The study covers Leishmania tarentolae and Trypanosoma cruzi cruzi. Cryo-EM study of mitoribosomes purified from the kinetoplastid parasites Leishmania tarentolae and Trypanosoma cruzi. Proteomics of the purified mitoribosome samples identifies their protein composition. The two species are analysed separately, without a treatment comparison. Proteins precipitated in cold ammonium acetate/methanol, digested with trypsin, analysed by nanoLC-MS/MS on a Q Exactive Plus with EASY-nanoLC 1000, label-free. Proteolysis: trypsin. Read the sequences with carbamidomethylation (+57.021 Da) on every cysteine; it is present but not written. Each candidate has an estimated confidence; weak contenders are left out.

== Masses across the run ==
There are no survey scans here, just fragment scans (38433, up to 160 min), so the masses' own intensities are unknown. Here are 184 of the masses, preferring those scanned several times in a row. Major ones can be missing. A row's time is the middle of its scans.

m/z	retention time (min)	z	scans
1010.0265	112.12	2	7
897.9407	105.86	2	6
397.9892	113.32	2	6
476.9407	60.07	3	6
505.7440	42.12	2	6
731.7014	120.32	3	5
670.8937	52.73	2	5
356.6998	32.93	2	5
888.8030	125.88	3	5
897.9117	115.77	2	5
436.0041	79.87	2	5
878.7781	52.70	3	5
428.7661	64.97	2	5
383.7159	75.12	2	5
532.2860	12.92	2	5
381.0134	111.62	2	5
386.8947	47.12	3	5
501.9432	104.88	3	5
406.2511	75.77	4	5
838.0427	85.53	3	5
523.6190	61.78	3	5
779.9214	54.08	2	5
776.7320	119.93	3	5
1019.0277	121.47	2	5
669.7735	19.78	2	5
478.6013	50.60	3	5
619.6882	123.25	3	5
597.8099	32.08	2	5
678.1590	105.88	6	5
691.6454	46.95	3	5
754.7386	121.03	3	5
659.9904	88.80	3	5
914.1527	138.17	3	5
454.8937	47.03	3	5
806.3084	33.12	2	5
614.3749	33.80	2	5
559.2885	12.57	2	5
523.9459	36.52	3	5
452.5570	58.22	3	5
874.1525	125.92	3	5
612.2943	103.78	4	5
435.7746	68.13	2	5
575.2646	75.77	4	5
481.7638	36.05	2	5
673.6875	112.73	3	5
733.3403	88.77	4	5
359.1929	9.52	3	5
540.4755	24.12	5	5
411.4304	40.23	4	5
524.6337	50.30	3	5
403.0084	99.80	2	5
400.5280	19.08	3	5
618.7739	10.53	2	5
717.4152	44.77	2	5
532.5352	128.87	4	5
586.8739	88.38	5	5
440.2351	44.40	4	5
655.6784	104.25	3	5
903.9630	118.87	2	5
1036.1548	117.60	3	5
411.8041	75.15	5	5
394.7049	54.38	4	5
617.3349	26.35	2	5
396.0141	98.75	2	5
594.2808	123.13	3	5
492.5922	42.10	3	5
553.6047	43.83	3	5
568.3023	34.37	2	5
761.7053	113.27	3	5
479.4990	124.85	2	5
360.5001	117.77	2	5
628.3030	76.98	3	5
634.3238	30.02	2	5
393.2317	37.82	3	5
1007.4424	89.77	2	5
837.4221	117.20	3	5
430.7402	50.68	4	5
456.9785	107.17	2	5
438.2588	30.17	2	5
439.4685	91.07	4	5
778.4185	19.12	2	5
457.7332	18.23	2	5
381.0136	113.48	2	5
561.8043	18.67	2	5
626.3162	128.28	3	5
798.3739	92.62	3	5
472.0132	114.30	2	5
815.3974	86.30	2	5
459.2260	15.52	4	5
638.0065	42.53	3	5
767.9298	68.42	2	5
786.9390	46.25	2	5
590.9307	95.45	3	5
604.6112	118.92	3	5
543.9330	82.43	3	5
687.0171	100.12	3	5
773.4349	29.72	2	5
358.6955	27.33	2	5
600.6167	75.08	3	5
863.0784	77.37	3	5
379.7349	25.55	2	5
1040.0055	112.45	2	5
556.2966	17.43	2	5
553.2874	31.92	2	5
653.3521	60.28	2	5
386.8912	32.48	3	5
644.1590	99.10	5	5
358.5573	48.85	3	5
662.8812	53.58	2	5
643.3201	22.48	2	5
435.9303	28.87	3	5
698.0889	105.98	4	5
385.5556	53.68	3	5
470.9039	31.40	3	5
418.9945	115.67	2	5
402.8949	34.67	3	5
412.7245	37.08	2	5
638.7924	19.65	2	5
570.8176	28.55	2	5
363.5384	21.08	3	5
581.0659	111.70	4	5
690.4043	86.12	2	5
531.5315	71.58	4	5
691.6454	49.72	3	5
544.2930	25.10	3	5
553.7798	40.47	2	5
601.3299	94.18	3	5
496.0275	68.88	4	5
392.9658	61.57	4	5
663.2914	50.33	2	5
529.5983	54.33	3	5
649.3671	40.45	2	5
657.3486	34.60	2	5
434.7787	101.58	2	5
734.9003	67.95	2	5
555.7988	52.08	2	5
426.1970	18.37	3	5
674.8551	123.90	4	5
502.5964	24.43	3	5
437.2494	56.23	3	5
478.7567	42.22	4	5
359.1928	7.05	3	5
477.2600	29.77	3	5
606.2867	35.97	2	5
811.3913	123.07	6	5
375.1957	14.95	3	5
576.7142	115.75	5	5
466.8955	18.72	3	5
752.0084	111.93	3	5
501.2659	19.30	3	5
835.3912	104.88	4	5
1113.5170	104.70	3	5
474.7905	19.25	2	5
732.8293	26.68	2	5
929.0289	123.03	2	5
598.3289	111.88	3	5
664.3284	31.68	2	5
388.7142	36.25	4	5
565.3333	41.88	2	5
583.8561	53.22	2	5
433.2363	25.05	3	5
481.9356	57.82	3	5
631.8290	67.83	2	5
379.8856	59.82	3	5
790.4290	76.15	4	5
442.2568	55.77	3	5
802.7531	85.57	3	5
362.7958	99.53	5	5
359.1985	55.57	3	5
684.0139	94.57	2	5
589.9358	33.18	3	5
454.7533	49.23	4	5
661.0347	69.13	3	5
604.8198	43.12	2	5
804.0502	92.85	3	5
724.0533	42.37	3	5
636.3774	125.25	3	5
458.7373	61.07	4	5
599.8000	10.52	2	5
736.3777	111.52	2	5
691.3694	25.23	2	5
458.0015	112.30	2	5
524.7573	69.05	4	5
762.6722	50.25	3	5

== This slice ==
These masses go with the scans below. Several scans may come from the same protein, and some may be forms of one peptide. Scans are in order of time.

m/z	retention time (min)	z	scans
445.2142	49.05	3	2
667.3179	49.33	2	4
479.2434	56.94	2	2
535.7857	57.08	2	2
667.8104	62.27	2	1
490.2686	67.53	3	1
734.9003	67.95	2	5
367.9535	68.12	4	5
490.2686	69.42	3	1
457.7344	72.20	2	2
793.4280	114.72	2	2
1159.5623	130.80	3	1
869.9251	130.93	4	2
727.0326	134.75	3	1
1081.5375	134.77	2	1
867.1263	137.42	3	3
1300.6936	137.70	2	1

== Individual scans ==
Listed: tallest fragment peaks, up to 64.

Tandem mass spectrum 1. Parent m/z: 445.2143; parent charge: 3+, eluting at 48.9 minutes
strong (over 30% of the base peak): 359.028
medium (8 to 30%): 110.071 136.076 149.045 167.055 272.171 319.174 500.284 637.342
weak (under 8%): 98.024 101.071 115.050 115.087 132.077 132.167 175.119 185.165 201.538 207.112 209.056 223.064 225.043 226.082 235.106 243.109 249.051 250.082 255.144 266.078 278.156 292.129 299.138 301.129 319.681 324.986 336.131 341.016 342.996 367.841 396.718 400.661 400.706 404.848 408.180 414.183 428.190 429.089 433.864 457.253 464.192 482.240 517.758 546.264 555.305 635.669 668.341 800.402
Ion assignments: {"y1": 175.119, "y2": 272.171, "y4": 500.284, "y5": 637.342, "y5(2+)": 319.174, "y6": 800.402, "y6(2+)": 400.706, "y7(2+)": 482.240, "y8(2+)": 517.758, "y9(2+)": 546.264, "b2": 243.109, "y2-NH3": 255.144, "b2-NH3": 226.082, "internal-GAY": 292.129, "internal-YYH": 464.192, "immonium Q": 101.071, "immonium H": 110.071, "immonium Y": 136.076}
Best candidate: NQGAYYHVEPR (99%)
Protein: oxoglutarate dehydrogenase (succinyl-transferring) (C3747_85g203, A0A2V2WJP5, Trypanosoma cruzi)

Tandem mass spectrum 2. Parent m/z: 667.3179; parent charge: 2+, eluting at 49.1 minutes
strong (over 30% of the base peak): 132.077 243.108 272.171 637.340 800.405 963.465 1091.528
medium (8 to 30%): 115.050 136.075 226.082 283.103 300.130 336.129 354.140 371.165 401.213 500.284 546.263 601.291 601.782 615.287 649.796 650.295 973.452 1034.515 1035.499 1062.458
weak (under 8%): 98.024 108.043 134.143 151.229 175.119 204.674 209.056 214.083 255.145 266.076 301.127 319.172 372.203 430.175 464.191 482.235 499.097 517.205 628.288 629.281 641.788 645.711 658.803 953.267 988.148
The same neutral mass as scan 1, at another charge and at about the same time. Recurring here: scan 1's y1, y2, y4, y5, y5(2+), y6, y7(2+) and y9(2+).
Ion assignments: {"y1": 175.119, "y2": 272.171, "y3": 401.213, "y4": 500.284, "y5": 637.340, "y5(2+)": 319.172, "y6": 800.405, "y7": 963.465, "y7(2+)": 482.235, "y8": 1034.515, "y9": 1091.528, "y9(2+)": 546.263, "b2": 243.108, "b3": 300.130, "b4": 371.165, "b9": 1062.458, "y2-NH3": 255.145, "y10-H2O(2+)": 601.291, "y10-NH3(2+)": 601.782, "b2-NH3": 226.082, "b3-NH3": 283.103, "b4-NH3": 354.140, "b5-NH3": 517.205, "prec-NH3(2+)": 658.803, "internal-YH": 301.127, "internal-YYH": 464.191, "immonium Y": 136.075}
Best candidate: NQGAYYHVEPR (99%)
Protein: oxoglutarate dehydrogenase (succinyl-transferring) (C3747_85g203, A0A2V2WJP5, Trypanosoma cruzi)

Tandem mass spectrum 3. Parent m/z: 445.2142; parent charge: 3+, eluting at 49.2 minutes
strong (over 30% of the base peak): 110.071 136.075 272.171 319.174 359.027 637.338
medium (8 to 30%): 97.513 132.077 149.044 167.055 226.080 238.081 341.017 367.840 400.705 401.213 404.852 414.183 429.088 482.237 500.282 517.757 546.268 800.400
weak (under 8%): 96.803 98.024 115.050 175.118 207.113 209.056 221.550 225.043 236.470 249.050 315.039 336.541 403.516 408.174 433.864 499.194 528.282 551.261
Same precursor as scan 1 and at about the same time. The peaks in common include scan 1's y4, y5, y5(2+), y6, y6(2+), y7(2+), y8(2+) and y9(2+).
Ion assignments: {"y1": 175.118, "y2": 272.171, "y3": 401.213, "y4": 500.282, "y5": 637.338, "y5(2+)": 319.174, "y6": 800.400, "y6(2+)": 400.705, "y7(2+)": 482.237, "y8(2+)": 517.757, "y9(2+)": 546.268, "b2-NH3": 226.080, "immonium H": 110.071, "immonium Y": 136.075}
Best candidate: NQGAYYHVEPR (99%)
Protein: oxoglutarate dehydrogenase (succinyl-transferring) (C3747_85g203, A0A2V2WJP5, Trypanosoma cruzi)

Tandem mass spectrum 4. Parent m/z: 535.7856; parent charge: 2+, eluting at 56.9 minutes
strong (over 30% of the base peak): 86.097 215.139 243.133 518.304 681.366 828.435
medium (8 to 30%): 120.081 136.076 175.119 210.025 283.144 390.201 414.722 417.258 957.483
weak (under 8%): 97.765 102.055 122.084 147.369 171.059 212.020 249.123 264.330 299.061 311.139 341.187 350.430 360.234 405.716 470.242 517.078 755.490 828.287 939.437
Ion assignments: {"y1": 175.119, "y3": 360.234, "y4": 417.258, "y5": 518.304, "y6": 681.366, "y6(2+)": 341.187, "y7": 828.435, "y7(2+)": 414.722, "y8": 957.483, "b2": 243.133, "b3": 390.201, "y7-H2O(2+)": 405.716, "y8-H2O(2+)": 470.242, "a2": 215.139, "internal-FY-CO": 283.144, "internal-FY": 311.139, "immonium L/I": 86.097, "immonium E": 102.055, "immonium F": 120.081, "immonium Y": 136.076}
Best candidate: IEFYTGGKR (99%)
Protein: oxoglutarate dehydrogenase (succinyl-transferring) (C3747_85g203, A0A2V2WJP5, Trypanosoma cruzi)

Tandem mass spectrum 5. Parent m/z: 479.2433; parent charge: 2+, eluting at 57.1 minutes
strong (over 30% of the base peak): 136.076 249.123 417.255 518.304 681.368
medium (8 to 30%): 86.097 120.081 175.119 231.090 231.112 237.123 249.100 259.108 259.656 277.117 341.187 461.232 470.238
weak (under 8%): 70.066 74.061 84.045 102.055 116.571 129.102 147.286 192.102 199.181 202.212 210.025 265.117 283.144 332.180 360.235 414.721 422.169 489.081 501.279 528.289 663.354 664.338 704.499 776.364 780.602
Relative to scan 4, the neutral mass is about 113.08 Da lighter. Recurring here: scan 4's y1, y3, y4, y5, y6, y6(2+) and y7(2+). Shifted by that mass: that scan's b3 to 277.117 (b2 here).
Ion assignments: {"y1": 175.119, "y3": 360.235, "y4": 417.255, "y5": 518.304, "y5(2+)": 259.656, "y6": 681.368, "y6(2+)": 341.187, "y7(2+)": 414.721, "b2": 277.117, "y5-NH3": 501.279, "y6-H2O": 663.354, "y6-NH3": 664.338, "y6-H2O(2+)": 332.180, "b2-H2O": 259.108, "b3-H2O": 422.169, "a1": 102.055, "a2": 249.123, "prec-H2O(2+)": 470.238, "internal-YT-CO": 237.123, "internal-YT": 265.117, "immonium T": 74.061, "immonium E-H2O": 84.045, "immonium F": 120.081, "immonium Y": 136.076}
Best candidate: EFYTGGKR (99%)
Protein: oxoglutarate dehydrogenase (succinyl-transferring) (C3747_85g203, A0A2V2WJP5, Trypanosoma cruzi)

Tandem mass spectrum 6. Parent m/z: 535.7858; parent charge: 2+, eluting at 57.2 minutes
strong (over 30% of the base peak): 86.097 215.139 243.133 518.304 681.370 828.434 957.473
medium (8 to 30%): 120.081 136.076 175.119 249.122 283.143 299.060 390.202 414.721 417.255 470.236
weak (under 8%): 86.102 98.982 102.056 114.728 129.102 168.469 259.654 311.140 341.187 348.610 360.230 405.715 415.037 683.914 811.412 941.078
The same precursor as scan 4 and at about the same time. The peaks in common include that scan's y3, y4, y5, y6, y6(2+), y7, y7(2+) and y8.
Ion assignments: {"y1": 175.119, "y3": 360.230, "y4": 417.255, "y5": 518.304, "y5(2+)": 259.654, "y6": 681.370, "y6(2+)": 341.187, "y7": 828.434, "y7(2+)": 414.721, "y8": 957.473, "b2": 243.133, "b3": 390.202, "y7-NH3": 811.412, "y7-H2O(2+)": 405.715, "y8-H2O(2+)": 470.236, "a2": 215.139, "internal-FY-CO": 283.143, "internal-FY": 311.140, "immonium L/I": 86.097, "immonium E": 102.056, "immonium F": 120.081, "immonium Y": 136.076}
Best candidate: IEFYTGGKR (99%)
Protein: oxoglutarate dehydrogenase (succinyl-transferring) (C3747_85g203, A0A2V2WJP5, Trypanosoma cruzi)

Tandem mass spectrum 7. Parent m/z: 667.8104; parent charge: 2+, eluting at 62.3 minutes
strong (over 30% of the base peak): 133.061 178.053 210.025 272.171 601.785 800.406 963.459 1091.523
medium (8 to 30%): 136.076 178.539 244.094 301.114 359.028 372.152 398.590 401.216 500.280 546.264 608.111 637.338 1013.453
Against scan 2, this peptide measures about 0.98 Da heavier. Recurring here: that scan's y2, y3, y4, y5, y6, y7, y9 and y9(2+). Moved by the same mass: scan 2's b2 to 244.094, b3 to 301.114, b4 to 372.152.
Ion assignments: {"y2": 272.171, "y3": 401.216, "y4": 500.280, "y5": 637.338, "y6": 800.406, "y7": 963.459, "y9": 1091.523, "y9(2+)": 546.264, "b2": 244.094, "b3": 301.114, "b4": 372.152, "y10-NH3(2+)": 601.785, "immonium Y": 136.076}
Best candidate: N[Deamidated]QGAYYHVEPR (80%) or NQ[Deamidated]GAYYHVEPR (15%)
Protein: oxoglutarate dehydrogenase (succinyl-transferring) (C3747_85g203, A0A2V2WJP5, Trypanosoma cruzi)

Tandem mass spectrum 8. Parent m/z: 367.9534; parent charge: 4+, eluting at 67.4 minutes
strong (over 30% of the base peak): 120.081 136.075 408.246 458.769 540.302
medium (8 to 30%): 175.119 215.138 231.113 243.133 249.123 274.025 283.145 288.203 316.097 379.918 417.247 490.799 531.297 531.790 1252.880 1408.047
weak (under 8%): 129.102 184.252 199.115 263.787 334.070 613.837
Compared with scan 6, this peptide measures about 398.23 Da heavier. Recurring here: that scan's b2 and y1. Moved by the same mass, divided by the ion's charge: that scan's y5(2+) to 458.769 (y8(2+) here), y6(2+) to 540.302 (y9(2+) here), y7(2+) to 613.837 (y10(2+) here).
Ion assignments: {"y1": 175.119, "y2": 288.203, "y3": 417.247, "y7(2+)": 408.246, "y8(2+)": 458.769, "y9(2+)": 540.302, "y10(2+)": 613.837, "b2": 243.133, "y9-H2O(2+)": 531.297, "y9-NH3(2+)": 531.790, "a2": 215.138, "immonium F": 120.081, "immonium Y": 136.075}
Best candidate: IEFYTGGKRELR (99%)
Protein: oxoglutarate dehydrogenase (succinyl-transferring) (C3747_85g203, A0A2V2WJP5, Trypanosoma cruzi)

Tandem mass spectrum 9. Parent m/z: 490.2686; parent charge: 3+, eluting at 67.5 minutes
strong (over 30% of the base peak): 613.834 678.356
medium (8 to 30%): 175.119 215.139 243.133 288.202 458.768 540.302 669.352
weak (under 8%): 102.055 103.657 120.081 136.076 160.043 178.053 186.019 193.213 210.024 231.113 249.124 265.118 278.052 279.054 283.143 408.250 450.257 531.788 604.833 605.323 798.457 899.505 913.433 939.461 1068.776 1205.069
Same neutral mass as scan 8, at another charge and at about the same time. Recurring here: that scan's b2, y1, y2, y8(2+), y9(2+) and y10(2+).
Ion assignments: {"y1": 175.119, "y2": 288.202, "y8(2+)": 458.768, "y9(2+)": 540.302, "y10(2+)": 613.834, "y11(2+)": 678.356, "b2": 243.133, "y7-NH3": 798.457, "y8-NH3": 899.505, "y8-NH3(2+)": 450.257, "y9-NH3(2+)": 531.788, "y10-H2O(2+)": 604.833, "y10-NH3(2+)": 605.323, "y11-H2O(2+)": 669.352, "a2": 215.139, "internal-YT": 265.118, "immonium E": 102.055, "immonium F": 120.081, "immonium Y": 136.076}
Best candidate: IEFYTGGKRELR (99%)
Protein: oxoglutarate dehydrogenase (succinyl-transferring) (C3747_85g203, A0A2V2WJP5, Trypanosoma cruzi)

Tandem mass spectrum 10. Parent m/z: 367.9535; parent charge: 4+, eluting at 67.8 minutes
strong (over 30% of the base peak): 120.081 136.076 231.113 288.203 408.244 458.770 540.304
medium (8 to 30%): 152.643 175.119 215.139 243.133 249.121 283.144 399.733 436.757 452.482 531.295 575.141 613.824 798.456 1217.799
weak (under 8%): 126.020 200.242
Same precursor as scan 8 and at about the same time. Shared peaks include scan 8's b2, y1, y2, y7(2+), y8(2+) and y9(2+).
Ion assignments: {"y1": 175.119, "y2": 288.203, "y7(2+)": 408.244, "y8(2+)": 458.770, "y9(2+)": 540.304, "b2": 243.133, "y7-NH3": 798.456, "y7-NH3(2+)": 399.733, "y9-H2O(2+)": 531.295, "a2": 215.139, "immonium F": 120.081, "immonium Y": 136.076}
Best candidate: IEFYTGGKRELR (99%)
Protein: oxoglutarate dehydrogenase (succinyl-transferring) (C3747_85g203, A0A2V2WJP5, Trypanosoma cruzi)

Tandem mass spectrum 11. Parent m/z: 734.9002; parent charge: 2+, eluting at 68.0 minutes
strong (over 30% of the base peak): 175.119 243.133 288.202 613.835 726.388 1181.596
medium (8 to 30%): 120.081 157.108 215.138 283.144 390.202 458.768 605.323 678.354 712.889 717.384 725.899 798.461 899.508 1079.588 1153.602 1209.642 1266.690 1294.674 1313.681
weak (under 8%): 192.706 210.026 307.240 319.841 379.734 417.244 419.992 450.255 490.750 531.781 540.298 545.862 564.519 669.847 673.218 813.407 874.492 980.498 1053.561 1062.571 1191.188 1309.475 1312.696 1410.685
The same neutral mass as scan 10, at another charge and at about the same time. Recurring here: that scan's b2, y1, y2, y8(2+) and y9(2+).
Ion assignments: {"y1": 175.119, "y2": 288.202, "y3": 417.244, "y6(2+)": 379.734, "y8(2+)": 458.768, "y9": 1079.588, "y9(2+)": 540.298, "y10(2+)": 613.835, "y11(2+)": 678.354, "b2": 243.133, "b3": 390.202, "b10": 1181.596, "b11": 1294.674, "y1-H2O": 157.108, "y7-NH3": 798.461, "y8-NH3": 899.508, "y8-NH3(2+)": 450.255, "y9-NH3": 1062.571, "y9-NH3(2+)": 531.781, "y10-NH3": 1209.642, "y10-NH3(2+)": 605.323, "y11-NH3(2+)": 669.847, "a2": 215.138, "a10": 1153.602, "prec-H2O(2+)": 725.899, "prec-NH3(2+)": 726.388, "immonium F": 120.081}
Best candidate: IEFYTGGKRELR (99%)
Protein: oxoglutarate dehydrogenase (succinyl-transferring) (C3747_85g203, A0A2V2WJP5, Trypanosoma cruzi)

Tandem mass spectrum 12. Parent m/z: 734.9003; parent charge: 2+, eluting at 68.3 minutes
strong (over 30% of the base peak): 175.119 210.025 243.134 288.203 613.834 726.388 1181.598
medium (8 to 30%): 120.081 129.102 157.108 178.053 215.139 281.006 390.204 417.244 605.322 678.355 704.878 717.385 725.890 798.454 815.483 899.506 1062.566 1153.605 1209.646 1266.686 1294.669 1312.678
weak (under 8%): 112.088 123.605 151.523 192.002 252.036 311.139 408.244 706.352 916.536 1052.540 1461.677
Same precursor as scan 11 and at about the same time. Recurring here: scan 11's b3, b10, b11, y1, y2, y3, y10(2+) and y11(2+).
Ion assignments: {"y1": 175.119, "y2": 288.203, "y3": 417.244, "y7": 815.483, "y7(2+)": 408.244, "y8": 916.536, "y10(2+)": 613.834, "y11(2+)": 678.355, "b2": 243.134, "b3": 390.204, "b9": 1052.540, "b10": 1181.598, "b11": 1294.669, "y1-H2O": 157.108, "y7-NH3": 798.454, "y8-NH3": 899.506, "y9-NH3": 1062.566, "y10-NH3": 1209.646, "y10-NH3(2+)": 605.322, "a2": 215.139, "a10": 1153.605, "a11": 1266.686, "prec-H2O(2+)": 725.890, "prec-NH3(2+)": 726.388, "internal-FY": 311.139, "immonium R-NH3": 112.088, "immonium F": 120.081}
Best candidate: IEFYTGGKRELR (99%)
Protein: oxoglutarate dehydrogenase (succinyl-transferring) (C3747_85g203, A0A2V2WJP5, Trypanosoma cruzi)

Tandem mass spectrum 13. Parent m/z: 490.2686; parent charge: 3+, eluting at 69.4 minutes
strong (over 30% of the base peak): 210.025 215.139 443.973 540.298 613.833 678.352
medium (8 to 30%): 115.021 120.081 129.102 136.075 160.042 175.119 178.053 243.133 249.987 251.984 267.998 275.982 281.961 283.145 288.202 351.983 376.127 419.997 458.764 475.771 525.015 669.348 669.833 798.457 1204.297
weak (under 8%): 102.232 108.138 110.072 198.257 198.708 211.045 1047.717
The same precursor as scan 9, but 2 min later. Recurring here: scan 9's b2, y1, y2, y8(2+), y9(2+), y10(2+) and y11(2+).
Ion assignments: {"y1": 175.119, "y2": 288.202, "y8(2+)": 458.764, "y9(2+)": 540.298, "y10(2+)": 613.833, "y11(2+)": 678.352, "b2": 243.133, "y7-NH3": 798.457, "y11-H2O(2+)": 669.348, "y11-NH3(2+)": 669.833, "a2": 215.139, "immonium F": 120.081, "immonium Y": 136.075}
Best candidate: IEFYTGGKRELR (99%)
Protein: oxoglutarate dehydrogenase (succinyl-transferring) (C3747_85g203, A0A2V2WJP5, Trypanosoma cruzi)

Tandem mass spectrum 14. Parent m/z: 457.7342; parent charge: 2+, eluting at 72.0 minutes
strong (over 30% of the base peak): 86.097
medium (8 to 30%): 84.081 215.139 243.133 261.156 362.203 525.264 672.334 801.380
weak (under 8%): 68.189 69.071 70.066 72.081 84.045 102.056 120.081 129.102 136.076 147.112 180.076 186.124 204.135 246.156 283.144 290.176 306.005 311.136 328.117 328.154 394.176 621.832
Against scan 4, this peptide measures about 156.10 Da lighter. The peaks in common include that scan's b2. Moved by the same mass: that scan's y3 to 204.135 (y2 here), y4 to 261.156 (y3 here), y5 to 362.203 (y4 here), y6 to 525.264 (y5 here), y7 to 672.334 (y6 here).
Ion assignments: {"y1": 147.112, "y2": 204.135, "y3": 261.156, "y4": 362.203, "y5": 525.264, "y6": 672.334, "y7": 801.380, "b2": 243.133, "y1-H2O": 129.102, "y2-H2O": 186.124, "y6-NH3(2+)": 328.154, "a2": 215.139, "internal-FY-CO": 283.144, "internal-FY": 311.136, "immonium E-H2O": 84.045, "immonium K-NH3": 84.081, "immonium L/I": 86.097, "immonium E": 102.056, "immonium F": 120.081, "immonium Y": 136.076}
Best candidate: IEFYTGGK (99%)
Protein: oxoglutarate dehydrogenase (succinyl-transferring) (C3747_85g203, A0A2V2WJP5, Trypanosoma cruzi)

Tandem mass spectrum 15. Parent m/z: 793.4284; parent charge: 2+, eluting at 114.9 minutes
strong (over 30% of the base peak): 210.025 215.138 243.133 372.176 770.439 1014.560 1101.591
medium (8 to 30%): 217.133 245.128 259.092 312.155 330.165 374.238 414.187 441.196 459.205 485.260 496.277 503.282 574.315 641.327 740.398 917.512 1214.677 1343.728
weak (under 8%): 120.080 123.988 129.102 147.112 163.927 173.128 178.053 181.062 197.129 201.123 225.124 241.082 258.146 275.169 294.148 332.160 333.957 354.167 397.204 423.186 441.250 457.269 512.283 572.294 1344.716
Ion assignments: {"y1": 147.112, "y2": 275.169, "y3": 374.238, "y4": 503.282, "y5": 574.315, "y7": 770.439, "y8": 917.512, "y9": 1014.560, "y10": 1101.591, "y11": 1214.677, "y12": 1343.728, "b2": 243.133, "b3": 372.176, "b4": 485.260, "b5": 572.294, "y1-H2O": 129.102, "y2-NH3": 258.146, "b2-H2O": 225.124, "b3-H2O": 354.167, "a2": 215.138, "internal-LS-CO": 173.128, "internal-PV": 197.129, "internal-LS": 201.123, "internal-PF-CO": 217.133, "internal-EE-H2O": 241.082, "internal-PF": 245.128, "internal-EE": 259.092, "internal-ELS-H2O": 312.155, "internal-ELS": 330.165, "internal-SPF": 332.160, "internal-PFPV": 441.250, "internal-EELS": 459.205, "internal-PVAEV": 496.277, "internal-PFPVA": 512.283, "internal-PFPVAE": 641.327, "immonium F": 120.080}
Best candidate: IEELSPFPVAEVQK (99%)
Protein: oxoglutarate dehydrogenase (succinyl-transferring) (C3747_85g203, A0A2V2WJP5, Trypanosoma cruzi)

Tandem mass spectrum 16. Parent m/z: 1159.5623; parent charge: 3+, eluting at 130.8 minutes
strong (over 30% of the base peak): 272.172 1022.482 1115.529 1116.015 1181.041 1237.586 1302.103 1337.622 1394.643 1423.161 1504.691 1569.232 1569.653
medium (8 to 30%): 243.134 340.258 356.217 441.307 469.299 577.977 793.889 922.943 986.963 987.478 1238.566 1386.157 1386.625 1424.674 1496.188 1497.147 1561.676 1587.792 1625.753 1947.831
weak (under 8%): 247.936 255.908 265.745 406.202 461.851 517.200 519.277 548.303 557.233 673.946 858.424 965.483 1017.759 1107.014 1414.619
Ion assignments: {"y2": 272.172, "y13(2+)": 793.889, "y14(2+)": 858.424, "y15(2+)": 922.943, "y16(2+)": 986.963, "y17(2+)": 1022.482, "y18(2+)": 1115.529, "y19(2+)": 1181.041, "y20(2+)": 1237.586, "y21(2+)": 1302.103, "y22(2+)": 1337.622, "y23(2+)": 1394.643, "y24(2+)": 1423.161, "y25(2+)": 1504.691, "y27(2+)": 1625.753, "b3": 340.258, "b4": 469.299, "y18-NH3(2+)": 1107.014, "y25-NH3(2+)": 1496.188, "a4": 441.307, "internal-LE": 243.134, "internal-LLE": 356.217, "internal-LLEY": 519.277}
Best candidate: LLLEYGNAELMWAQEEPRNQGAYYHVEPR (99%)
Protein: oxoglutarate dehydrogenase (succinyl-transferring) (C3747_85g203, A0A2V2WJP5, Trypanosoma cruzi)

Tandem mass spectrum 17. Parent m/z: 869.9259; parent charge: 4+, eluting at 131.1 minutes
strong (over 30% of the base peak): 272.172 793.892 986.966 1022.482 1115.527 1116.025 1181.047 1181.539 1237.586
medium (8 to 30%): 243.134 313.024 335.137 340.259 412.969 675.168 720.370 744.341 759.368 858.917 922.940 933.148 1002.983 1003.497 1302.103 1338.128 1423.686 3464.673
The same neutral mass as scan 16, in a different charge state and at about the same time. The peaks in common include scan 16's y13(2+), y15(2+), y16(2+), y17(2+), y18(2+), y19(2+), y20(2+) and y21(2+).
Ion assignments: {"y2": 272.172, "y13(2+)": 793.892, "y15(2+)": 922.940, "y16(2+)": 986.966, "y17(2+)": 1022.482, "y18(2+)": 1115.527, "y19(2+)": 1181.047, "y20(2+)": 1237.586, "y21(2+)": 1302.103, "b3": 340.259, "b9": 1003.497, "internal-LE": 243.134, "internal-YGN": 335.137, "y18(2+) isotope": 1116.025, "y19(2+) isotope": 1181.539}
Best candidate: LLLEYGNAELMWAQEEPRNQGAYYHVEPR (90%)
Protein: oxoglutarate dehydrogenase (succinyl-transferring) (C3747_85g203, A0A2V2WJP5, Trypanosoma cruzi)

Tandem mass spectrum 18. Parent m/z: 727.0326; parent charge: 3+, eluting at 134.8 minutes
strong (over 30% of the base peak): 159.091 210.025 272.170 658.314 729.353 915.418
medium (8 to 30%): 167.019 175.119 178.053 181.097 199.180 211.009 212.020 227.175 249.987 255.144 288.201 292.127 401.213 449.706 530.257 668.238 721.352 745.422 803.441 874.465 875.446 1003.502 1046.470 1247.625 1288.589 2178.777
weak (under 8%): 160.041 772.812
Ion assignments: {"y1": 175.119, "y2": 272.170, "y3": 401.213, "y4": 530.257, "y5": 658.314, "y6": 729.353, "y7": 915.418, "b2": 227.175, "b7": 803.441, "b8": 874.465, "b9": 1003.502, "y2-NH3": 255.144, "y7-NH3(2+)": 449.706, "a2": 199.180, "immonium W": 159.091}
Best candidate: LLLEYGNAELM[Oxidation]WAQEEPR at M+1 (90%)
Protein: oxoglutarate dehydrogenase (succinyl-transferring) (C3747_85g203, A0A2V2WJP5, Trypanosoma cruzi)

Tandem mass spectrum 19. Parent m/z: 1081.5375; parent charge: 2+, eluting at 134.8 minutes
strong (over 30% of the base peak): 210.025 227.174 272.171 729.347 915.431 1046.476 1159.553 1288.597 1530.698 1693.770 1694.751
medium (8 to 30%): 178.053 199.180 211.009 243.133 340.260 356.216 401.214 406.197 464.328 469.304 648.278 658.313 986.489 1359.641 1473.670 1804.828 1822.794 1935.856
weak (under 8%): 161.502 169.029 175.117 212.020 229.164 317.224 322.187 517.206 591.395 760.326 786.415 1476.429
Relative to scan 16, the neutral mass is about 1314.60 Da lighter. The peaks in common include scan 16's b3, b4 and y2.
Ion assignments: {"y1": 175.117, "y2": 272.171, "y3": 401.214, "y5": 658.313, "y6": 729.347, "y7": 915.431, "y8": 1046.476, "y9": 1159.553, "y10": 1288.597, "y11": 1359.641, "y12": 1473.670, "y13": 1530.698, "y14": 1693.770, "y15": 1822.794, "y16": 1935.856, "b2": 227.174, "b3": 340.260, "b4": 469.304, "y15-H2O": 1804.828, "b7-NH3": 786.415, "b9-NH3": 986.489, "a2": 199.180, "internal-LE": 243.133, "internal-LLE": 356.216, "internal-LEY": 406.197}
Best candidate: LLLEYGNAELMWAQEEPR (99%)
Protein: oxoglutarate dehydrogenase (succinyl-transferring) (C3747_85g203, A0A2V2WJP5, Trypanosoma cruzi)

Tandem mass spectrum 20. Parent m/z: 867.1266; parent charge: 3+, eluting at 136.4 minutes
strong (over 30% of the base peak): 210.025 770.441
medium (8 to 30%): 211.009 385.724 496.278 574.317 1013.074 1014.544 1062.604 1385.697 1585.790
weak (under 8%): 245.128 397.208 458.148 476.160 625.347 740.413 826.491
Compared with scan 15, this peptide measures about 1013.52 Da heavier. The peaks in common include scan 15's y5, y7 and y9. Moved by the same mass: scan 15's b3 to 1385.697 (b13 here), b5 to 1585.790 (b15 here).
Ion assignments: {"y5": 574.317, "y7": 770.441, "y7(2+)": 385.724, "y9": 1014.544, "y18(2+)": 1013.074, "y19(2+)": 1062.604, "b5": 476.160, "b13": 1385.697, "b15": 1585.790, "b5-H2O": 458.148, "internal-PF": 245.128, "internal-PVAE": 397.208, "internal-PVAEV": 496.278}
Best candidate: N[Deamidated]GSTDVALVRIEELSPFPVAEVQK (85%)
Protein: oxoglutarate dehydrogenase (succinyl-transferring) (C3747_85g203, A0A2V2WJP5, Trypanosoma cruzi)

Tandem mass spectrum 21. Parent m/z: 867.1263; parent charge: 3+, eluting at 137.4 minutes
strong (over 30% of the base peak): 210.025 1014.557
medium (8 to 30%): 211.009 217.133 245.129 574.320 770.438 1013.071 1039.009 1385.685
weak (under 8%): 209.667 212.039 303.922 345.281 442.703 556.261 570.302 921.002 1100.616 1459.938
The same precursor as scan 20. The peaks in common include that scan's b13, y5, y7, y9 and y18(2+).
Ion assignments: {"y5": 574.320, "y7": 770.438, "y9": 1014.557, "y16(2+)": 921.002, "y18(2+)": 1013.071, "b13": 1385.685}
Best candidate: N[Deamidated]GSTDVALVRIEELSPFPVAEVQK (90%)
Protein: oxoglutarate dehydrogenase (succinyl-transferring) (C3747_85g203, A0A2V2WJP5, Trypanosoma cruzi)

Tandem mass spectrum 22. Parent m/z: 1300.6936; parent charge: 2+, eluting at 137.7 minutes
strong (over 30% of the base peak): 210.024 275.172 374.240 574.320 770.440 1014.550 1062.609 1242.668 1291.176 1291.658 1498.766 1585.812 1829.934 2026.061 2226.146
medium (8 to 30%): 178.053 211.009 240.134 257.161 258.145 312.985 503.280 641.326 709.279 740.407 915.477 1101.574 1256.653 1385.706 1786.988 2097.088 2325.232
Ion assignments: {"y2": 275.172, "y3": 374.240, "y4": 503.280, "y5": 574.320, "y7": 770.440, "y9": 1014.550, "y10": 1101.574, "y19(2+)": 1062.609, "y23(2+)": 1242.668, "b12": 1256.653, "b13": 1385.706, "b14": 1498.766, "b15": 1585.812, "b17": 1829.934, "b17(2+)": 915.477, "b19": 2026.061, "b20": 2097.088, "b21": 2226.146, "b22": 2325.232, "y2-H2O": 257.161, "y2-NH3": 258.145, "prec-H2O(2+)": 1291.176, "prec-NH3(2+)": 1291.658, "internal-PFPVAE": 641.326}
Best candidate: N[Deamidated]GSTDVALVRIEELSPFPVAEVQK at M+1 (90%)
Protein: oxoglutarate dehydrogenase (succinyl-transferring) (C3747_85g203, A0A2V2WJP5, Trypanosoma cruzi)

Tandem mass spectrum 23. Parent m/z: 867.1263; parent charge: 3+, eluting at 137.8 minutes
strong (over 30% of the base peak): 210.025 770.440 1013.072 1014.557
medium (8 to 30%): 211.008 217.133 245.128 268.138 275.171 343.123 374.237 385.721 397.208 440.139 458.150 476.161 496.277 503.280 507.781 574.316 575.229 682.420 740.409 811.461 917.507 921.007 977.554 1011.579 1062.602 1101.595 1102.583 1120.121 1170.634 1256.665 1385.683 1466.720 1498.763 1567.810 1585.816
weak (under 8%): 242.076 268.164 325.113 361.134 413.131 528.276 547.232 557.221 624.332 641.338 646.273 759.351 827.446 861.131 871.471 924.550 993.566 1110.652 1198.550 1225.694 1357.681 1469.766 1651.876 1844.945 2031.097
The same precursor as scan 21 and at about the same time. The peaks in common include that scan's b13, y5, y7, y9, y16(2+) and y18(2+).
Ion assignments: {"y2": 275.171, "y3": 374.237, "y4": 503.280, "y5": 574.316, "y7": 770.440, "y7(2+)": 385.721, "y8": 917.507, "y9": 1014.557, "y9(2+)": 507.781, "y10": 1101.595, "y15(2+)": 871.471, "y16(2+)": 921.007, "y17(2+)": 977.554, "y18(2+)": 1013.072, "y19(2+)": 1062.602, "y20(2+)": 1120.121, "y21(2+)": 1170.634, "b4": 361.134, "b5": 476.161, "b6": 575.229, "b7": 646.273, "b8": 759.351, "b12": 1256.665, "b13": 1385.683, "b14": 1498.763, "b15": 1585.816, "b3-H2O": 242.076, "b4-H2O": 343.123, "b5-H2O": 458.150, "b6-H2O": 557.221, "b15-H2O": 1567.810, "a6": 547.232, "prec-H2O(3+)": 861.131, "internal-PF-CO": 217.133, "internal-PF": 245.128, "internal-PVA": 268.164, "internal-PVAE": 397.208, "internal-PVAEV": 496.277, "internal-RIEE": 528.276, "internal-PVAEVQ": 624.332}
Best candidate: N[Deamidated]GSTDVALVRIEELSPFPVAEVQK (99%)
Protein: oxoglutarate dehydrogenase (succinyl-transferring) (C3747_85g203, A0A2V2WJP5, Trypanosoma cruzi)

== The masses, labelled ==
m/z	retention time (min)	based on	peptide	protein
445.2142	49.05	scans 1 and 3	NQGAYYHVEPR	oxoglutarate dehydrogenase (succinyl-transferring) (A0A2V2WJP5)
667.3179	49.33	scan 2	NQGAYYHVEPR	oxoglutarate dehydrogenase (succinyl-transferring) (A0A2V2WJP5)
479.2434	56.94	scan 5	EFYTGGKR	oxoglutarate dehydrogenase (succinyl-transferring) (A0A2V2WJP5)
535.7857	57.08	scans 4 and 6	IEFYTGGKR	oxoglutarate dehydrogenase (succinyl-transferring) (A0A2V2WJP5)
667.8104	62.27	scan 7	N[Deamidated]QGAYYHVEPR (site uncertain)	oxoglutarate dehydrogenase (succinyl-transferring) (A0A2V2WJP5)
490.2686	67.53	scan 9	IEFYTGGKRELR	oxoglutarate dehydrogenase (succinyl-transferring) (A0A2V2WJP5)
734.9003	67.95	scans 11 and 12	IEFYTGGKRELR	oxoglutarate dehydrogenase (succinyl-transferring) (A0A2V2WJP5)
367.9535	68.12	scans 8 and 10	IEFYTGGKRELR	oxoglutarate dehydrogenase (succinyl-transferring) (A0A2V2WJP5)
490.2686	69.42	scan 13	IEFYTGGKRELR	oxoglutarate dehydrogenase (succinyl-transferring) (A0A2V2WJP5)
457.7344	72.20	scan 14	IEFYTGGK	oxoglutarate dehydrogenase (succinyl-transferring) (A0A2V2WJP5)
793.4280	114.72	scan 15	IEELSPFPVAEVQK	oxoglutarate dehydrogenase (succinyl-transferring) (A0A2V2WJP5)
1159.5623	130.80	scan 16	LLLEYGNAELMWAQEEPRNQGAYYHVEPR	oxoglutarate dehydrogenase (succinyl-transferring) (A0A2V2WJP5)
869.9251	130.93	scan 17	LLLEYGNAELMWAQEEPRNQGAYYHVEPR	oxoglutarate dehydrogenase (succinyl-transferring) (A0A2V2WJP5)
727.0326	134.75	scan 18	LLLEYGNAELM[Oxidation]WAQEEPR at M+1	oxoglutarate dehydrogenase (succinyl-transferring) (A0A2V2WJP5)
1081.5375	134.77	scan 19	LLLEYGNAELMWAQEEPR	oxoglutarate dehydrogenase (succinyl-transferring) (A0A2V2WJP5)
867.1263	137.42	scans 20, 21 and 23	N[Deamidated]GSTDVALVRIEELSPFPVAEVQK	oxoglutarate dehydrogenase (succinyl-transferring) (A0A2V2WJP5)
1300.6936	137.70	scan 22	N[Deamidated]GSTDVALVRIEELSPFPVAEVQK at M+1	oxoglutarate dehydrogenase (succinyl-transferring) (A0A2V2WJP5)

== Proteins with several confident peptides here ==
- Scans 1, 2, 3, 4, 5, 6, 7, 8, 9, 10, 11, 12, 13, 14, 15, 16, 17, 18, 19, 20, 21, 22 and 23: 9 peptides of oxoglutarate dehydrogenase (succinyl-transferring) (C3747_85g203, A0A2V2WJP5, Trypanosoma cruzi). These scans cover residues 911-975 of its 1006 residues.